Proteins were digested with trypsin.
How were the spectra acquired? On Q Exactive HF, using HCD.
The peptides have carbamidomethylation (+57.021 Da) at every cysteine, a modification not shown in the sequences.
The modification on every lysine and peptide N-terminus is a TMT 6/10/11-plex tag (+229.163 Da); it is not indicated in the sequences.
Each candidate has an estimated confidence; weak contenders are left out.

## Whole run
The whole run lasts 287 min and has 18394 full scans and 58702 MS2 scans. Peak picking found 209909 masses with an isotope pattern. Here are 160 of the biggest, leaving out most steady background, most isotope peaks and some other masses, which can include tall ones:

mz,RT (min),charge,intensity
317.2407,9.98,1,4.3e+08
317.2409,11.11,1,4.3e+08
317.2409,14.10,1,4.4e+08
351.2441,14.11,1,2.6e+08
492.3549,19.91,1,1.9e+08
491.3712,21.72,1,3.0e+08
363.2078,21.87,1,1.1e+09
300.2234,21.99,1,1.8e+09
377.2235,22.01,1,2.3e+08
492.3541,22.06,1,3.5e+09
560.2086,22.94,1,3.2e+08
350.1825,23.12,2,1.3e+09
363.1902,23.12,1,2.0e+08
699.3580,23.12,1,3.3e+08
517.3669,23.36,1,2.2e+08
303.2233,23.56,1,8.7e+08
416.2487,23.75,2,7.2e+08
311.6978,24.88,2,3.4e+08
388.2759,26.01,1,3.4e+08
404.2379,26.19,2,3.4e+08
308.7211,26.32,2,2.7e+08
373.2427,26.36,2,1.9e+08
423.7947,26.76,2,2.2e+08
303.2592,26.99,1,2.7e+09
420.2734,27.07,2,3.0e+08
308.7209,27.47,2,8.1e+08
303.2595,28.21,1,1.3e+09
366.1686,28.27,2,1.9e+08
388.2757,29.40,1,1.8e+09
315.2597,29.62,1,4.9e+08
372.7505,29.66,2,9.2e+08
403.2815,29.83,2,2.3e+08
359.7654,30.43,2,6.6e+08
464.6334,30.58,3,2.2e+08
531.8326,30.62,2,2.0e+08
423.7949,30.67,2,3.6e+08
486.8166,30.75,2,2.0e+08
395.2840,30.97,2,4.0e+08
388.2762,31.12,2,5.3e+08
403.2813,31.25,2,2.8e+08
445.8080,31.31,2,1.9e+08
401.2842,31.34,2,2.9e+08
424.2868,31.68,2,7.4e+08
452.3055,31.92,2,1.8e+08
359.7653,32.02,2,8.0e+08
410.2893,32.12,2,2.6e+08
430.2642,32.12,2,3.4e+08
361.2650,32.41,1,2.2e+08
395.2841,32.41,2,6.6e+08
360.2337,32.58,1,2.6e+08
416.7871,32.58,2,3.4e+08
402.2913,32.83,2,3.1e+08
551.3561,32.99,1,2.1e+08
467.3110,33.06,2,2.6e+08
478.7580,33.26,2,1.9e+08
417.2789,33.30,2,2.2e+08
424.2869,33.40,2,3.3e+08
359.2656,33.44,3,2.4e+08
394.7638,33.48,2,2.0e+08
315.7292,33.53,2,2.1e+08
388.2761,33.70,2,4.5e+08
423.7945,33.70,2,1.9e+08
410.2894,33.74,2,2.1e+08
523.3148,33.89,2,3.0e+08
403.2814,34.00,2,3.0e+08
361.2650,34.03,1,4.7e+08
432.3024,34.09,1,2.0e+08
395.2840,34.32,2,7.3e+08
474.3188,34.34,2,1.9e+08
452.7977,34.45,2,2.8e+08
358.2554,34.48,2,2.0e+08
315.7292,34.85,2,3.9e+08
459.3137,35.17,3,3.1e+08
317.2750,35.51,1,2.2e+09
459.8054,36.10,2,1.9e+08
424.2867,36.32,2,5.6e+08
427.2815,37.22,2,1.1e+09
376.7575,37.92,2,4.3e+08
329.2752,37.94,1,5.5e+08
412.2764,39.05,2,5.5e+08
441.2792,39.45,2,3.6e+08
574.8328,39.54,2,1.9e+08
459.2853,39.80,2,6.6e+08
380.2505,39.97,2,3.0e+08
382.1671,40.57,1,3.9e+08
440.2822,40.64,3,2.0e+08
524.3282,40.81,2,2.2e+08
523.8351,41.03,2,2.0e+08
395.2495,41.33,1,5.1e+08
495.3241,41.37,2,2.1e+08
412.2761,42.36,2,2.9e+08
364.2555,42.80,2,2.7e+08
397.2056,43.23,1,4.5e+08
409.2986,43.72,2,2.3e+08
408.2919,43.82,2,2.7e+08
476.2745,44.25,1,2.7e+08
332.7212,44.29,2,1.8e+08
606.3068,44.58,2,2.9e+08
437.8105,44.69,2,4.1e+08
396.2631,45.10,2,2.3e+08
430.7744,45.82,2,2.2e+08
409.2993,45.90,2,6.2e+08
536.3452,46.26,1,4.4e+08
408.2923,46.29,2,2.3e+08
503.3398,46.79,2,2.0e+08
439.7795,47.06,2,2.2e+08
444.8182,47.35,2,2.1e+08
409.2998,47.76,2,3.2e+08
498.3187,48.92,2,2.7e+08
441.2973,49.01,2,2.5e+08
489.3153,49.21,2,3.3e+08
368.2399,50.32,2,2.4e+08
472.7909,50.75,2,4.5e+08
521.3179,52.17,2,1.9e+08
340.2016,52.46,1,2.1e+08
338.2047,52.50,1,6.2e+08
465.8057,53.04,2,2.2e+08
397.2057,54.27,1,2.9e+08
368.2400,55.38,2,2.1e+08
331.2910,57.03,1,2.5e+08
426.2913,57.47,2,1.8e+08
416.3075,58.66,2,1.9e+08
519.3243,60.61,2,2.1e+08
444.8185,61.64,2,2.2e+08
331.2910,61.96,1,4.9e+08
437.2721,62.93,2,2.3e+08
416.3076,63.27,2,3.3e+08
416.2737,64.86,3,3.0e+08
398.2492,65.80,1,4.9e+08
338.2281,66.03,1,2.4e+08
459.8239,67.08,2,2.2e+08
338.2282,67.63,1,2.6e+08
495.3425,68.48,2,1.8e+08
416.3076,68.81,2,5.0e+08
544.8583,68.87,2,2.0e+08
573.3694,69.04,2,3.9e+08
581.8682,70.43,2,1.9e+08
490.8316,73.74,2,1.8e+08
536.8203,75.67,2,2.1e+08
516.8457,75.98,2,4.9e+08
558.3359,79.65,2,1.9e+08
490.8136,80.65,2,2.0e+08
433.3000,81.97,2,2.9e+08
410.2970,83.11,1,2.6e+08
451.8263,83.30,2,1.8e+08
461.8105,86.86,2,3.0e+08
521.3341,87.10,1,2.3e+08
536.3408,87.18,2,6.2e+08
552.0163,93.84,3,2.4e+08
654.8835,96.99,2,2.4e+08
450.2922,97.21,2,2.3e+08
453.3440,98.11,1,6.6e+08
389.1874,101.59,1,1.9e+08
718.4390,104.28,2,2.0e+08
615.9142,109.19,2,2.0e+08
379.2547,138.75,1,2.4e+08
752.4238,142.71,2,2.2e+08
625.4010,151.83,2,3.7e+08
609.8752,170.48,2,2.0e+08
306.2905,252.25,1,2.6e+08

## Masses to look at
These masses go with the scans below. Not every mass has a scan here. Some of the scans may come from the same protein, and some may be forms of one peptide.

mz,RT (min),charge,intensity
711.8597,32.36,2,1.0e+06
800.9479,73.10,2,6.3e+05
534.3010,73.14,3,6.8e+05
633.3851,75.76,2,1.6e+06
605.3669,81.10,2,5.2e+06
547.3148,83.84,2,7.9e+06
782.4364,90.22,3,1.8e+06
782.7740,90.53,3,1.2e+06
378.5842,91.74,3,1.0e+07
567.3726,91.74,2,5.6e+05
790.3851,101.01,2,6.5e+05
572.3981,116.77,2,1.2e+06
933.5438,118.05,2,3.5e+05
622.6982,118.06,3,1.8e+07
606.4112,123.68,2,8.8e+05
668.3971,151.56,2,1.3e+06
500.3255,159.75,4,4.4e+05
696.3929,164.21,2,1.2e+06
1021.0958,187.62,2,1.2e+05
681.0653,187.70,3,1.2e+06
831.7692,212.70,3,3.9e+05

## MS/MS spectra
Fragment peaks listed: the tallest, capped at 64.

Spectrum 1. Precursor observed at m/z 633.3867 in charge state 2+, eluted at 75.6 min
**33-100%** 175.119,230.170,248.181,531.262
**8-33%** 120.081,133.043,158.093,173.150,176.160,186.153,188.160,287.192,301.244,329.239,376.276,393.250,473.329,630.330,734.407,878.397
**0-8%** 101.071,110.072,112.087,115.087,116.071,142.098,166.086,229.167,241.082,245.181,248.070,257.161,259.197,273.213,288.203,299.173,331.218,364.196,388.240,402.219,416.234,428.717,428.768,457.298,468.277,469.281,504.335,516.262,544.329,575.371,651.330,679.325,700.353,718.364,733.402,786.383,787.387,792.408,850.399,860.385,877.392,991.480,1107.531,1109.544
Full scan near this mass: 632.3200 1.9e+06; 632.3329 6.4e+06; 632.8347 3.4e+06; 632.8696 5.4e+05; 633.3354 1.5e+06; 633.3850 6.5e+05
Assignment: VQSFAGAK - 90%
Annotated peaks:
  376.276 y1
  504.335 y3
  575.371 y4
  329.239 b1
  457.298 b2
  544.329 b3
  301.244 a1
  101.071 imm Q
  120.081 imm F
  230.170 tag ion

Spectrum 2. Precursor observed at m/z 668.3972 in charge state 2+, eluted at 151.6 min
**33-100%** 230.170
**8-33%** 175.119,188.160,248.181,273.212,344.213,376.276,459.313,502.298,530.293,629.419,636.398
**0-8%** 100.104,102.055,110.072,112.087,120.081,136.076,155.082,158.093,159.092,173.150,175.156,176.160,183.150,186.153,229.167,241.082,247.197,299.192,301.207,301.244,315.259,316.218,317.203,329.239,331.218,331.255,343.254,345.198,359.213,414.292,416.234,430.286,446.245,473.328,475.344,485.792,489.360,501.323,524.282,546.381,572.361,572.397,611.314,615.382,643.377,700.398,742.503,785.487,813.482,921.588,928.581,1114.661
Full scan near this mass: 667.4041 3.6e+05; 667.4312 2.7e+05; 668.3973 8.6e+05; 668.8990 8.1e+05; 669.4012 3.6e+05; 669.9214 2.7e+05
Assignment: NWLGLM(ox)K - 98%
Annotated peaks:
  376.276 y1
  636.398 y3
  344.213 b1
  530.293 b2
  643.377 b3
  700.398 b4
  813.482 b5
  459.313 y2-CH4SO
  572.397 y3-CH4SO
  629.419 y4-CH4SO
  742.503 y5-CH4SO
  928.581 y6-CH4SO
  316.218 a1
  502.298 a2
  615.382 a3
  785.487 a5
  159.092 imm W
  230.170 tag ion

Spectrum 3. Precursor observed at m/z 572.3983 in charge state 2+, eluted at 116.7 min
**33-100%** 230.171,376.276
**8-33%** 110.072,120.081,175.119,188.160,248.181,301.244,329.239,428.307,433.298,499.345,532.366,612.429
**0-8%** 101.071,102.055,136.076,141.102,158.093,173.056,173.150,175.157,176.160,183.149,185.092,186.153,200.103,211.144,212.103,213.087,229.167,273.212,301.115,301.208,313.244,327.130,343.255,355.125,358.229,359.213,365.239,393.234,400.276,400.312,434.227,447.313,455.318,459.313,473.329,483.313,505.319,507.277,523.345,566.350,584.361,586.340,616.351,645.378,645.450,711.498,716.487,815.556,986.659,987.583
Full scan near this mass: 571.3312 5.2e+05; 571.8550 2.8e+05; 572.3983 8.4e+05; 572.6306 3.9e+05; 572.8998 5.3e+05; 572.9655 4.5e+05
Assignment: VVAIVGK - 99%
Annotated peaks:
  376.276 y1
  433.298 y2
  532.366 y3
  645.450 y4
  716.487 y5
  815.556 y6
  329.239 b1
  428.307 b2
  499.345 b3
  612.429 b4
  711.498 b5
  301.244 a1
  400.312 a2
  230.171 tag ion

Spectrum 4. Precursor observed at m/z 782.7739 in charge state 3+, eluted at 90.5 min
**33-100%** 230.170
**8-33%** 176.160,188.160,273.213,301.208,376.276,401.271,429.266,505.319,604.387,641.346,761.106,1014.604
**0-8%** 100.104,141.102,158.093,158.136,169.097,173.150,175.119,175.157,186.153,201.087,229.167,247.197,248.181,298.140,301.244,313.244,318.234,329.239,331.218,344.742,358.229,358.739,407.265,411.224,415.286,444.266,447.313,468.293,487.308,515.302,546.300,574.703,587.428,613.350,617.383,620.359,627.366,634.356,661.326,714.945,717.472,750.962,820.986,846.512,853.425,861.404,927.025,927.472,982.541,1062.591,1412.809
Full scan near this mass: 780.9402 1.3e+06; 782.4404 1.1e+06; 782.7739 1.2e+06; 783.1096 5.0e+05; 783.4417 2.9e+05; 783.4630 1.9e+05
Assignment: AQPDM(ox)EGKPAEIVEK with an M+1 precursor - 99%
Annotated peaks:
  376.276 y1
  505.319 y2
  604.387 y3
  717.472 y4
  846.512 y5
  1014.604 y7
  714.945 y9^2
  301.208 b1
  429.266 b2
  641.346 b4
  487.308 y2-H2O
  853.425 b6-CH4SO
  273.213 a1
  401.271 a2
  613.350 a4
  761.106 precursor-CH4SO^3
  298.140 int PAE
  411.224 int PAEI
  230.170 tag ion

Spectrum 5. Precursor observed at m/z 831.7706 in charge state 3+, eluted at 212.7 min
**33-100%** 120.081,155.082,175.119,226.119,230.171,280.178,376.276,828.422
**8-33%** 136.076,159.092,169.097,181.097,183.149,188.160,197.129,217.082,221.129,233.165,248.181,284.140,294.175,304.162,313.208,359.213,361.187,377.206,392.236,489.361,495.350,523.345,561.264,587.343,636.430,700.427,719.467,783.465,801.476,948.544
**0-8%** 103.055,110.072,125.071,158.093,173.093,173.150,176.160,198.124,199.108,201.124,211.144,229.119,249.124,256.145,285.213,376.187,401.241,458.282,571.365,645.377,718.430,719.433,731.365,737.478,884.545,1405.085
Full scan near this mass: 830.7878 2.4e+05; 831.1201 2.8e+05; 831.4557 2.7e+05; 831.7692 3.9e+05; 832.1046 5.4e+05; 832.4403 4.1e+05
Assignment: M(ox)PILTFIDTPGAYPGIGAEER - 99%
Annotated peaks:
  175.119 y1
  304.162 y2
  561.264 y5
  731.365 y7
  828.422 y8
  377.206 b1
  587.343 b3
  700.427 b4
  801.476 b5
  948.544 b6
  158.093 y1-NH3
  523.345 b3-CH4SO
  636.430 b4-CH4SO
  737.478 b5-CH4SO
  783.465 b5-H2O
  884.545 b6-CH4SO
  226.119 int PGA
  376.187 int FID
  120.081 imm F
  136.076 imm Y
  230.171 tag ion

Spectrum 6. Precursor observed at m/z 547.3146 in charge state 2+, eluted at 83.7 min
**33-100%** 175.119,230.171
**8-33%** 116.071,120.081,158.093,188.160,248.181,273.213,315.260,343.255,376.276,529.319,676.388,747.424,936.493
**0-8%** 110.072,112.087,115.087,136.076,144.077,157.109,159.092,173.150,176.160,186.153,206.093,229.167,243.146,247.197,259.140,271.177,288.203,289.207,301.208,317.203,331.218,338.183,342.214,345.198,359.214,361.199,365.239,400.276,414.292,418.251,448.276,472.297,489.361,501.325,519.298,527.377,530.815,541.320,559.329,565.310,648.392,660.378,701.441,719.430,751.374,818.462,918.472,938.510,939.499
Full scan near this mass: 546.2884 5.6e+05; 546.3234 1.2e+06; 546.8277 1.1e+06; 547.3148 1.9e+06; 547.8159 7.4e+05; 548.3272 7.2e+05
Assignment: LGEFAATR - 99%
Annotated peaks:
  175.119 y1
  565.310 y5
  751.374 y7
  343.255 b1
  400.276 b2
  529.319 b3
  676.388 b4
  747.424 b5
  818.462 b6
  157.109 y1-H2O
  158.093 y1-NH3
  259.140 y2-NH3
  315.260 a1
  501.325 a3
  648.392 a4
  719.430 a5
  112.087 imm R-NH3
  120.081 imm F
  230.171 tag ion

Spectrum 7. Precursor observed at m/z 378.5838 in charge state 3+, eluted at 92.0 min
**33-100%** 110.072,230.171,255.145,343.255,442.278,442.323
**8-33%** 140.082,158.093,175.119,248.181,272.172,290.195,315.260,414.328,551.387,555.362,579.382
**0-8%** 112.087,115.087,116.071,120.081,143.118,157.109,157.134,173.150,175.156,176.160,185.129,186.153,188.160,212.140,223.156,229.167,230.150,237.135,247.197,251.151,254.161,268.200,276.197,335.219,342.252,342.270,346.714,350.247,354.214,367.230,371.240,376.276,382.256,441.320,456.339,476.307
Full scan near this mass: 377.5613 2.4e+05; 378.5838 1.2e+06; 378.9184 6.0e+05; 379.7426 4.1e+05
Assignment: LVHIAVPR - 99%
Annotated peaks:
  175.119 y1
  272.172 y2
  371.240 y3
  442.278 y4
  555.362 y5
  346.714 y6^2
  343.255 b1
  442.323 b2
  579.382 b3
  290.195 b3^2
  382.256 b5^2
  157.109 y1-H2O
  158.093 y1-NH3
  254.161 y2-H2O
  255.145 y2-NH3
  354.214 y3-NH3
  315.260 a1
  414.328 a2
  551.387 a3
  157.134 int IA-CO
  185.129 int IA
  223.156 int HI-CO
  237.135 int VH
  251.151 int HI
  110.072 imm H
  112.087 imm R-NH3
  230.171 tag ion

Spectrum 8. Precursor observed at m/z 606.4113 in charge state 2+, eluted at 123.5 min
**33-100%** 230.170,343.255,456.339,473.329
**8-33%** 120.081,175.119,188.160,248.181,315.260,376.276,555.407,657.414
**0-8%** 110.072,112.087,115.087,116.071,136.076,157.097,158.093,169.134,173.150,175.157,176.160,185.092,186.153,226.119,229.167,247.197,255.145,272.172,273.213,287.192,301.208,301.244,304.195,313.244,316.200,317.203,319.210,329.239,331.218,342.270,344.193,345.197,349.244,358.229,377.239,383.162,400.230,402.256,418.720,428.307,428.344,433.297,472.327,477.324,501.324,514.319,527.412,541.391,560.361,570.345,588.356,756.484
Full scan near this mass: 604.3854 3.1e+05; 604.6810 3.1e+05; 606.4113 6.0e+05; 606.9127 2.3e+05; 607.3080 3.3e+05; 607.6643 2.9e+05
Assignment: ILVPSPK - 80%
Annotated peaks:
  376.276 y1
  473.329 y2
  560.361 y3
  657.414 y4
  756.484 y5
  343.255 b1
  456.339 b2
  555.407 b3
  315.260 a1
  428.344 a2
  527.412 a3
  157.097 int PS-CO
  185.092 int PS
  230.170 tag ion

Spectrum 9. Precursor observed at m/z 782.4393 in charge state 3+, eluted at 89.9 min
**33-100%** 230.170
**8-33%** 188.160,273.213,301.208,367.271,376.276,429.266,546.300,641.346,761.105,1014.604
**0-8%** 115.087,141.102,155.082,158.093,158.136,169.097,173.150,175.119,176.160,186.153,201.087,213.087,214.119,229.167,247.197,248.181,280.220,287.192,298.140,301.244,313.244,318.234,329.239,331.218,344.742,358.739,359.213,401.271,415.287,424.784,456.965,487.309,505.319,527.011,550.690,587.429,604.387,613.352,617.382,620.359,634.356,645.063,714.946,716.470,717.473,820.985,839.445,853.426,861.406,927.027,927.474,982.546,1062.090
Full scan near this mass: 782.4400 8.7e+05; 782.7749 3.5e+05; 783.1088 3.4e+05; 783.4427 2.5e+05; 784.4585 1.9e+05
Assignment: AQPDM(ox)EGKPAEIVEK - 99%
Annotated peaks:
  376.276 y1
  505.319 y2
  604.387 y3
  717.473 y4
  1014.604 y7
  714.946 y9^2
  301.208 b1
  429.266 b2
  641.346 b4
  487.309 y2-H2O
  853.426 b6-CH4SO
  273.213 a1
  401.271 a2
  613.352 a4
  761.105 precursor-CH4SO^3
  298.140 int PAE
  230.170 tag ion

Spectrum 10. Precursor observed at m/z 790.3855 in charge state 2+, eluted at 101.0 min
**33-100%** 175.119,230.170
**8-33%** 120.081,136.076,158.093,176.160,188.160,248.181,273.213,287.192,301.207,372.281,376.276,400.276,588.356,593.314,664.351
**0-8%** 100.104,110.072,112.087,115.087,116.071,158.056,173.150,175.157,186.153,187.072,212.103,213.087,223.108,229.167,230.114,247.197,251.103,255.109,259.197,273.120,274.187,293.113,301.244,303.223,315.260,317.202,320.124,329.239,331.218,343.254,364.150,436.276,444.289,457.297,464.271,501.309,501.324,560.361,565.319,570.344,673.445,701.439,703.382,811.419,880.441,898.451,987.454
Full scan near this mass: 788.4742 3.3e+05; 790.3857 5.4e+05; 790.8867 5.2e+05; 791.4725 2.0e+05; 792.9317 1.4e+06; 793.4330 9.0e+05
Assignment: AYEAFSYSAADR - 85%
Annotated peaks:
  175.119 y1
  987.454 y9
  301.207 b1
  464.271 b2
  593.314 b3
  664.351 b4
  811.419 b5
  898.451 b6
  158.093 y1-NH3
  273.120 y2-NH3
  880.441 b6-H2O
  273.213 a1
  436.276 a2
  565.319 a3
  212.103 int SAA-H2O
  230.114 int SAA
  364.150 int YEA
  112.087 imm R-NH3
  120.081 imm F
  136.076 imm Y
  230.170 tag ion

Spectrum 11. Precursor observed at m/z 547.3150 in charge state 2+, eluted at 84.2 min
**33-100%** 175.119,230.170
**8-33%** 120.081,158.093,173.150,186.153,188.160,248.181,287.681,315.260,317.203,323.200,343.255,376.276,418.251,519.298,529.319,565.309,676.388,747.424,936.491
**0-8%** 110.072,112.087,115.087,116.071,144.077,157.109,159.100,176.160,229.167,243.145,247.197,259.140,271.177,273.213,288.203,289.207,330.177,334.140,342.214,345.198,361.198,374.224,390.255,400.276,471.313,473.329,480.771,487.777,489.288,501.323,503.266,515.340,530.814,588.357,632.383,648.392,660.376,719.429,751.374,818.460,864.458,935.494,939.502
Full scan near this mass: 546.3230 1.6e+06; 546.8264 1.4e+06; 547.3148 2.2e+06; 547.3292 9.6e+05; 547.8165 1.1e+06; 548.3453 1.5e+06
The same precursor as scan 6. The peaks in common include that scan's b2, b3, b4, b5, b6, y1, y5 and y7.
Assignment: LGEFAATR - 99%
Annotated peaks:
  175.119 y1
  565.309 y5
  751.374 y7
  343.255 b1
  400.276 b2
  529.319 b3
  676.388 b4
  747.424 b5
  818.460 b6
  157.109 y1-H2O
  158.093 y1-NH3
  259.140 y2-NH3
  330.177 y3-NH3
  315.260 a1
  501.323 a3
  648.392 a4
  719.429 a5
  334.140 int GEF
  112.087 imm R-NH3
  120.081 imm F
  230.170 tag ion

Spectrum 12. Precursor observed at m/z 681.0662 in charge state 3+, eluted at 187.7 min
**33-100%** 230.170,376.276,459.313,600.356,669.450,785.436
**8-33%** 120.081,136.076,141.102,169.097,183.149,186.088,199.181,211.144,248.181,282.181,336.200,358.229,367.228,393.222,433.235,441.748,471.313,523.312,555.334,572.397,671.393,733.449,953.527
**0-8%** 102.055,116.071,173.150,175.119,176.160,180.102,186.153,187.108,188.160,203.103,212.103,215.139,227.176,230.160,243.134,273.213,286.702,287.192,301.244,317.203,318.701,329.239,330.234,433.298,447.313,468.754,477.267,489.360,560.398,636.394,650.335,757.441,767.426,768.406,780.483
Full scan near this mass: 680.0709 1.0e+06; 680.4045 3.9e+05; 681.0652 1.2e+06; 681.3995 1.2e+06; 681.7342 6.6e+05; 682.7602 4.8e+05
Assignment: GALEANPALLEPIM(ox)K - 99%
Annotated peaks:
  376.276 y1
  523.312 y2
  636.394 y3
  318.701 y3^2
  733.449 y4
  367.228 y4^2
  287.192 b1
  358.229 b2
  471.313 b3
  600.356 b4
  671.393 b5
  785.436 b6
  953.527 b8
  459.313 y2-CH4SO
  572.397 y3-CH4SO
  286.702 y3-CH4SO^2
  669.450 y4-CH4SO
  767.426 b6-H2O
  768.406 b6-NH3
  330.234 a2
  757.441 a6
  282.181 int PAL
  102.055 imm E
  230.170 tag ion

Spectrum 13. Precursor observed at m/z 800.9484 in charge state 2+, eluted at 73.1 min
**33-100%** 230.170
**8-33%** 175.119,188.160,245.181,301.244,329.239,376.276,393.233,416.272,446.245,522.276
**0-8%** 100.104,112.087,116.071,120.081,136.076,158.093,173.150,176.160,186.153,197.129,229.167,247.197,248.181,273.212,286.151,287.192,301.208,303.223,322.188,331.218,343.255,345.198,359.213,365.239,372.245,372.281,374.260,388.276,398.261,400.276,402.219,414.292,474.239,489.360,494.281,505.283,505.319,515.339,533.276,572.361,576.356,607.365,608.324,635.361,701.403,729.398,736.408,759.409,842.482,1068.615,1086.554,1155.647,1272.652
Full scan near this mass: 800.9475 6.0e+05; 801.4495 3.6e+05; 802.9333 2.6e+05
Assignment: TDSPVIVQASAGAR - 90%
Annotated peaks:
  175.119 y1
  759.409 y8
  1068.615 y11
  1155.647 y12
  331.218 b1
  446.245 b2
  533.276 b3
  729.398 b5
  842.482 b6
  158.093 y1-NH3
  286.151 y3-NH3
  303.223 a1
  505.283 a3
  701.403 a5
  112.087 imm R-NH3
  230.170 tag ion

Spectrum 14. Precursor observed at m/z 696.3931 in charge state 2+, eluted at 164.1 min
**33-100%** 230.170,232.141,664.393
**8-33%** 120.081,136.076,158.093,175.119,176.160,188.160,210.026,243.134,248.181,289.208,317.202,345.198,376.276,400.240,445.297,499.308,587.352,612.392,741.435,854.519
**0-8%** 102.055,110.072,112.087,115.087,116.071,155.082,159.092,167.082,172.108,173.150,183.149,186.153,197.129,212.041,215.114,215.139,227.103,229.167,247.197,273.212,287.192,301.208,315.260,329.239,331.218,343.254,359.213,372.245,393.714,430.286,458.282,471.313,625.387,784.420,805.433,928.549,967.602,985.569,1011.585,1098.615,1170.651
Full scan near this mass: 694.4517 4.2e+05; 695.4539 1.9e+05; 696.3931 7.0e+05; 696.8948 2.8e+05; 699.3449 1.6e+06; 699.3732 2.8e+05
Assignment: SM(ox)VLEILEGR - 99%
Annotated peaks:
  175.119 y1
  232.141 y2
  587.352 y5
  928.549 y8
  317.202 b1
  805.433 b5
  158.093 y1-NH3
  215.114 y2-NH3
  1011.585 y9-CH4SO
  400.240 b2-CH4SO
  499.308 b3-CH4SO
  612.392 b4-CH4SO
  741.435 b5-CH4SO
  854.519 b6-CH4SO
  967.602 b7-CH4SO
  289.208 a1
  664.393 precursor-CH4SO^2
  102.055 imm E
  112.087 imm R-NH3
  230.170 tag ion

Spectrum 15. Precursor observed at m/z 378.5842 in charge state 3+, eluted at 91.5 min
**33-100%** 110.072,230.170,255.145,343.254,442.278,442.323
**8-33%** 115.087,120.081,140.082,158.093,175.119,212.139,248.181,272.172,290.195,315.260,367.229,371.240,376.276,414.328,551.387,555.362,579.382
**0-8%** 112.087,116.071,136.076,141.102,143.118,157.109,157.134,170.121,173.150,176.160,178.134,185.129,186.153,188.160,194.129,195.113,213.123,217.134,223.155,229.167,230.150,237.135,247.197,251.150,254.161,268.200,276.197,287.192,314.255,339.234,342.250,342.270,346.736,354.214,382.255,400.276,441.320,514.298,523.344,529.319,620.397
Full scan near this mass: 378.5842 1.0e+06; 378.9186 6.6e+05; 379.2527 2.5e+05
The same precursor as scan 7. Recurring here: scan 7's b3, b3^2, b5^2, y1, y2, y3, y4 and y5.
Assignment: LVHIAVPR - 99%
Annotated peaks:
  175.119 y1
  272.172 y2
  371.240 y3
  442.278 y4
  555.362 y5
  343.254 b1
  442.323 b2
  579.382 b3
  290.195 b3^2
  346.736 b4^2
  382.255 b5^2
  157.109 y1-H2O
  158.093 y1-NH3
  254.161 y2-H2O
  255.145 y2-NH3
  354.214 y3-NH3
  315.260 a1
  414.328 a2
  551.387 a3
  157.134 int IA-CO
  185.129 int IA
  223.155 int HI-CO
  237.135 int VH
  251.150 int HI
  110.072 imm H
  112.087 imm R-NH3
  230.170 tag ion

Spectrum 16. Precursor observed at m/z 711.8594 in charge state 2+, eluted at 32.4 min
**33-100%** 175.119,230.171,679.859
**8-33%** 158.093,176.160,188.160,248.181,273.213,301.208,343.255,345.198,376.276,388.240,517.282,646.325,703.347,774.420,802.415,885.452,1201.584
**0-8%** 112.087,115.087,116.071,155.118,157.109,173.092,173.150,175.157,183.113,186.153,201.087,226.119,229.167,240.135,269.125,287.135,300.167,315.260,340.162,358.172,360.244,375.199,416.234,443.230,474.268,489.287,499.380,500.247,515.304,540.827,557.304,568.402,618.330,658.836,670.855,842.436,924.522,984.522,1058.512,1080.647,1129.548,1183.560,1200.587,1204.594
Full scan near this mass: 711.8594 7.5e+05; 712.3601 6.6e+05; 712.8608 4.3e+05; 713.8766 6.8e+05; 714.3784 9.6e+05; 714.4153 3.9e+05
Assignment: ASEEGVM(ox)VAER - 99%
Annotated peaks:
  175.119 y1
  375.199 y3
  474.268 y4
  301.208 b1
  388.240 b2
  517.282 b3
  646.325 b4
  703.347 b5
  802.415 b6
  157.109 y1-H2O
  158.093 y1-NH3
  287.135 y2-NH3
  358.172 y3-NH3
  557.304 y5-CH4SO
  842.436 y8-CH4SO
  1058.512 y10-CH4SO
  885.452 b7-CH4SO
  984.522 b8-CH4SO
  273.213 a1
  360.244 a2
  489.287 a3
  618.330 a4
  774.420 a6
  679.859 precursor-CH4SO^2
  112.087 imm R-NH3
  230.171 tag ion

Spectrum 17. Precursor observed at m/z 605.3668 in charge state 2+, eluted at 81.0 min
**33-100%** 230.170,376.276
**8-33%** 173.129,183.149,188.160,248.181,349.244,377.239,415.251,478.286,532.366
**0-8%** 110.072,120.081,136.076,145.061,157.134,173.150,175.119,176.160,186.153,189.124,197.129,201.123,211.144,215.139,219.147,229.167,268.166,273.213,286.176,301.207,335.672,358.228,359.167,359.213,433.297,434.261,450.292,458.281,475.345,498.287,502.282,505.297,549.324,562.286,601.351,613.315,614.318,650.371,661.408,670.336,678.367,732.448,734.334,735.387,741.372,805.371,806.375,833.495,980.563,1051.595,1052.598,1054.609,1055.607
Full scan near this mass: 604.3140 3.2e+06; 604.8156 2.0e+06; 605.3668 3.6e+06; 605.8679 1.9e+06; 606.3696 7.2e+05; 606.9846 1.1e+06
Assignment: FTAEGVK - 99%
Annotated peaks:
  376.276 y1
  475.345 y2
  532.366 y3
  661.408 y4
  732.448 y5
  833.495 y6
  377.239 b1
  478.286 b2
  549.324 b3
  678.367 b4
  735.387 b5
  349.244 a1
  450.292 a2
  650.371 a4
  120.081 imm F
  230.170 tag ion

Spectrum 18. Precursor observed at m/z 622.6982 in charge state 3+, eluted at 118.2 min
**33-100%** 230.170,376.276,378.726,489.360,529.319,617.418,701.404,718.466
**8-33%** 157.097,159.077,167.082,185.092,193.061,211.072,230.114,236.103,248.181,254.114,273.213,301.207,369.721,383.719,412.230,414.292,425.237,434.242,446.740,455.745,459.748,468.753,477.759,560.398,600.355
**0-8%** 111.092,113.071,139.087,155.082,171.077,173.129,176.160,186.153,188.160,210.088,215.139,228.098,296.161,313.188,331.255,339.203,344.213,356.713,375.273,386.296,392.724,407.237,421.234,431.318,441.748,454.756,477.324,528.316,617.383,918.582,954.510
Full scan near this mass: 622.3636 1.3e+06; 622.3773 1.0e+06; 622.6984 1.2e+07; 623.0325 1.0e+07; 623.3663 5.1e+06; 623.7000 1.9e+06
Assignment: ALDAMTNSITGALK with an M+2 precursor - 95%
Annotated peaks:
  376.276 y1
  489.360 y2
  560.398 y3
  617.418 y4
  718.466 y5
  918.582 y7
  301.207 b1
  414.292 b2
  529.319 b3
  600.355 b4
  273.213 a1
  386.296 a2
  230.114 int TGA
  230.170 tag ion

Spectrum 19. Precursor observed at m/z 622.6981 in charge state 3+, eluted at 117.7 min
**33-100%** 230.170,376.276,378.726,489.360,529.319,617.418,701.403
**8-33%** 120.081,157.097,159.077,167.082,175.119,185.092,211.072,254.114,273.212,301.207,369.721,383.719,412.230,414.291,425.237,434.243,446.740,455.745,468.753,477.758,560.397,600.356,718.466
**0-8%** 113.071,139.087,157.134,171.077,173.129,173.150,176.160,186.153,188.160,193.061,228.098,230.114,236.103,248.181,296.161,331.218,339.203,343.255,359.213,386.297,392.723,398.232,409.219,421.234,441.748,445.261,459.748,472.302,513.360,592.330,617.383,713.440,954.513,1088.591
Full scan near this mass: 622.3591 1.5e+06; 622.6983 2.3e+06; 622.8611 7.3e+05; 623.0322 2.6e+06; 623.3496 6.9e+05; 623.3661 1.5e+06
Assignment: ALDAMTNSITGALK with an M+2 precursor - 95%
Annotated peaks:
  376.276 y1
  489.360 y2
  560.397 y3
  617.418 y4
  718.466 y5
  301.207 b1
  414.291 b2
  529.319 b3
  600.356 b4
  273.212 a1
  386.297 a2
  230.114 int TGA
  230.170 tag ion

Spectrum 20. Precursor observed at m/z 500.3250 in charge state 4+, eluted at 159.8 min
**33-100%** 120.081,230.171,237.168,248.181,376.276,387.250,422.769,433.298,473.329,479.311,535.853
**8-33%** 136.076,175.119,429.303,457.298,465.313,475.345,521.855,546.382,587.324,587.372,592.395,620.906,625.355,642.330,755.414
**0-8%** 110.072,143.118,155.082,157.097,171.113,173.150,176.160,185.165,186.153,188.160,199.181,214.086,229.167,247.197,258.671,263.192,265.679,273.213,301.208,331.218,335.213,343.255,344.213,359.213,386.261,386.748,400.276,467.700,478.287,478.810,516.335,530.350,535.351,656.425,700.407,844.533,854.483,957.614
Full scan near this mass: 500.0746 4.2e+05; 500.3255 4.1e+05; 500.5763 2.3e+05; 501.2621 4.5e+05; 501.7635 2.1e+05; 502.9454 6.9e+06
Assignment: KADAILLGAVGGPK with an M+1 precursor - 99%
Annotated peaks:
  376.276 y1
  473.329 y2
  237.168 y2^2
  530.350 y3
  265.679 y3^2
  587.372 y4
  387.250 b3^2
  844.533 b4
  422.769 b4^2
  957.614 b5
  479.311 b5^2
  535.853 b6^2
  592.395 b7^2
  620.906 b8^2
  656.425 b9^2
  335.213 y5-NH3^2
  143.118 int LG-CO
  155.082 int GP
  157.097 int VG
  171.113 int LG
  230.171 tag ion

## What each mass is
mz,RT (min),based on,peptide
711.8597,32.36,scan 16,ASEEGVM(ox)VAER
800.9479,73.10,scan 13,TDSPVIVQASAGAR
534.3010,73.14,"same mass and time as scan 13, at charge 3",TDSPVIVQASAGAR
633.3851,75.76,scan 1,VQSFAGAK
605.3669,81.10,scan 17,FTAEGVK
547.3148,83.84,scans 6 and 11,LGEFAATR
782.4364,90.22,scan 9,AQPDM(ox)EGKPAEIVEK
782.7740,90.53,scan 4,AQPDM(ox)EGKPAEIVEK with an M+1 precursor
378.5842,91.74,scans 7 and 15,LVHIAVPR
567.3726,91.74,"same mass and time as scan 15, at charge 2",LVHIAVPR
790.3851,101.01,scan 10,AYEAFSYSAADR
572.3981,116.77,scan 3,VVAIVGK
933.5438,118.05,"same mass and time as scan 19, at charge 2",ALDAMTNSITGALK with an M+2 precursor
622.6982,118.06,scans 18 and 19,ALDAMTNSITGALK with an M+2 precursor
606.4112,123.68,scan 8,ILVPSPK (uncertain)
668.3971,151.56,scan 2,NWLGLM(ox)K
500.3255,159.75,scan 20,KADAILLGAVGGPK with an M+1 precursor
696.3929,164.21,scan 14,SM(ox)VLEILEGR
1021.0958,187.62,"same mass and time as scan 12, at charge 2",GALEANPALLEPIM(ox)K
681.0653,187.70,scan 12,GALEANPALLEPIM(ox)K
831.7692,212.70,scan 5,M(ox)PILTFIDTPGAYPGIGAEER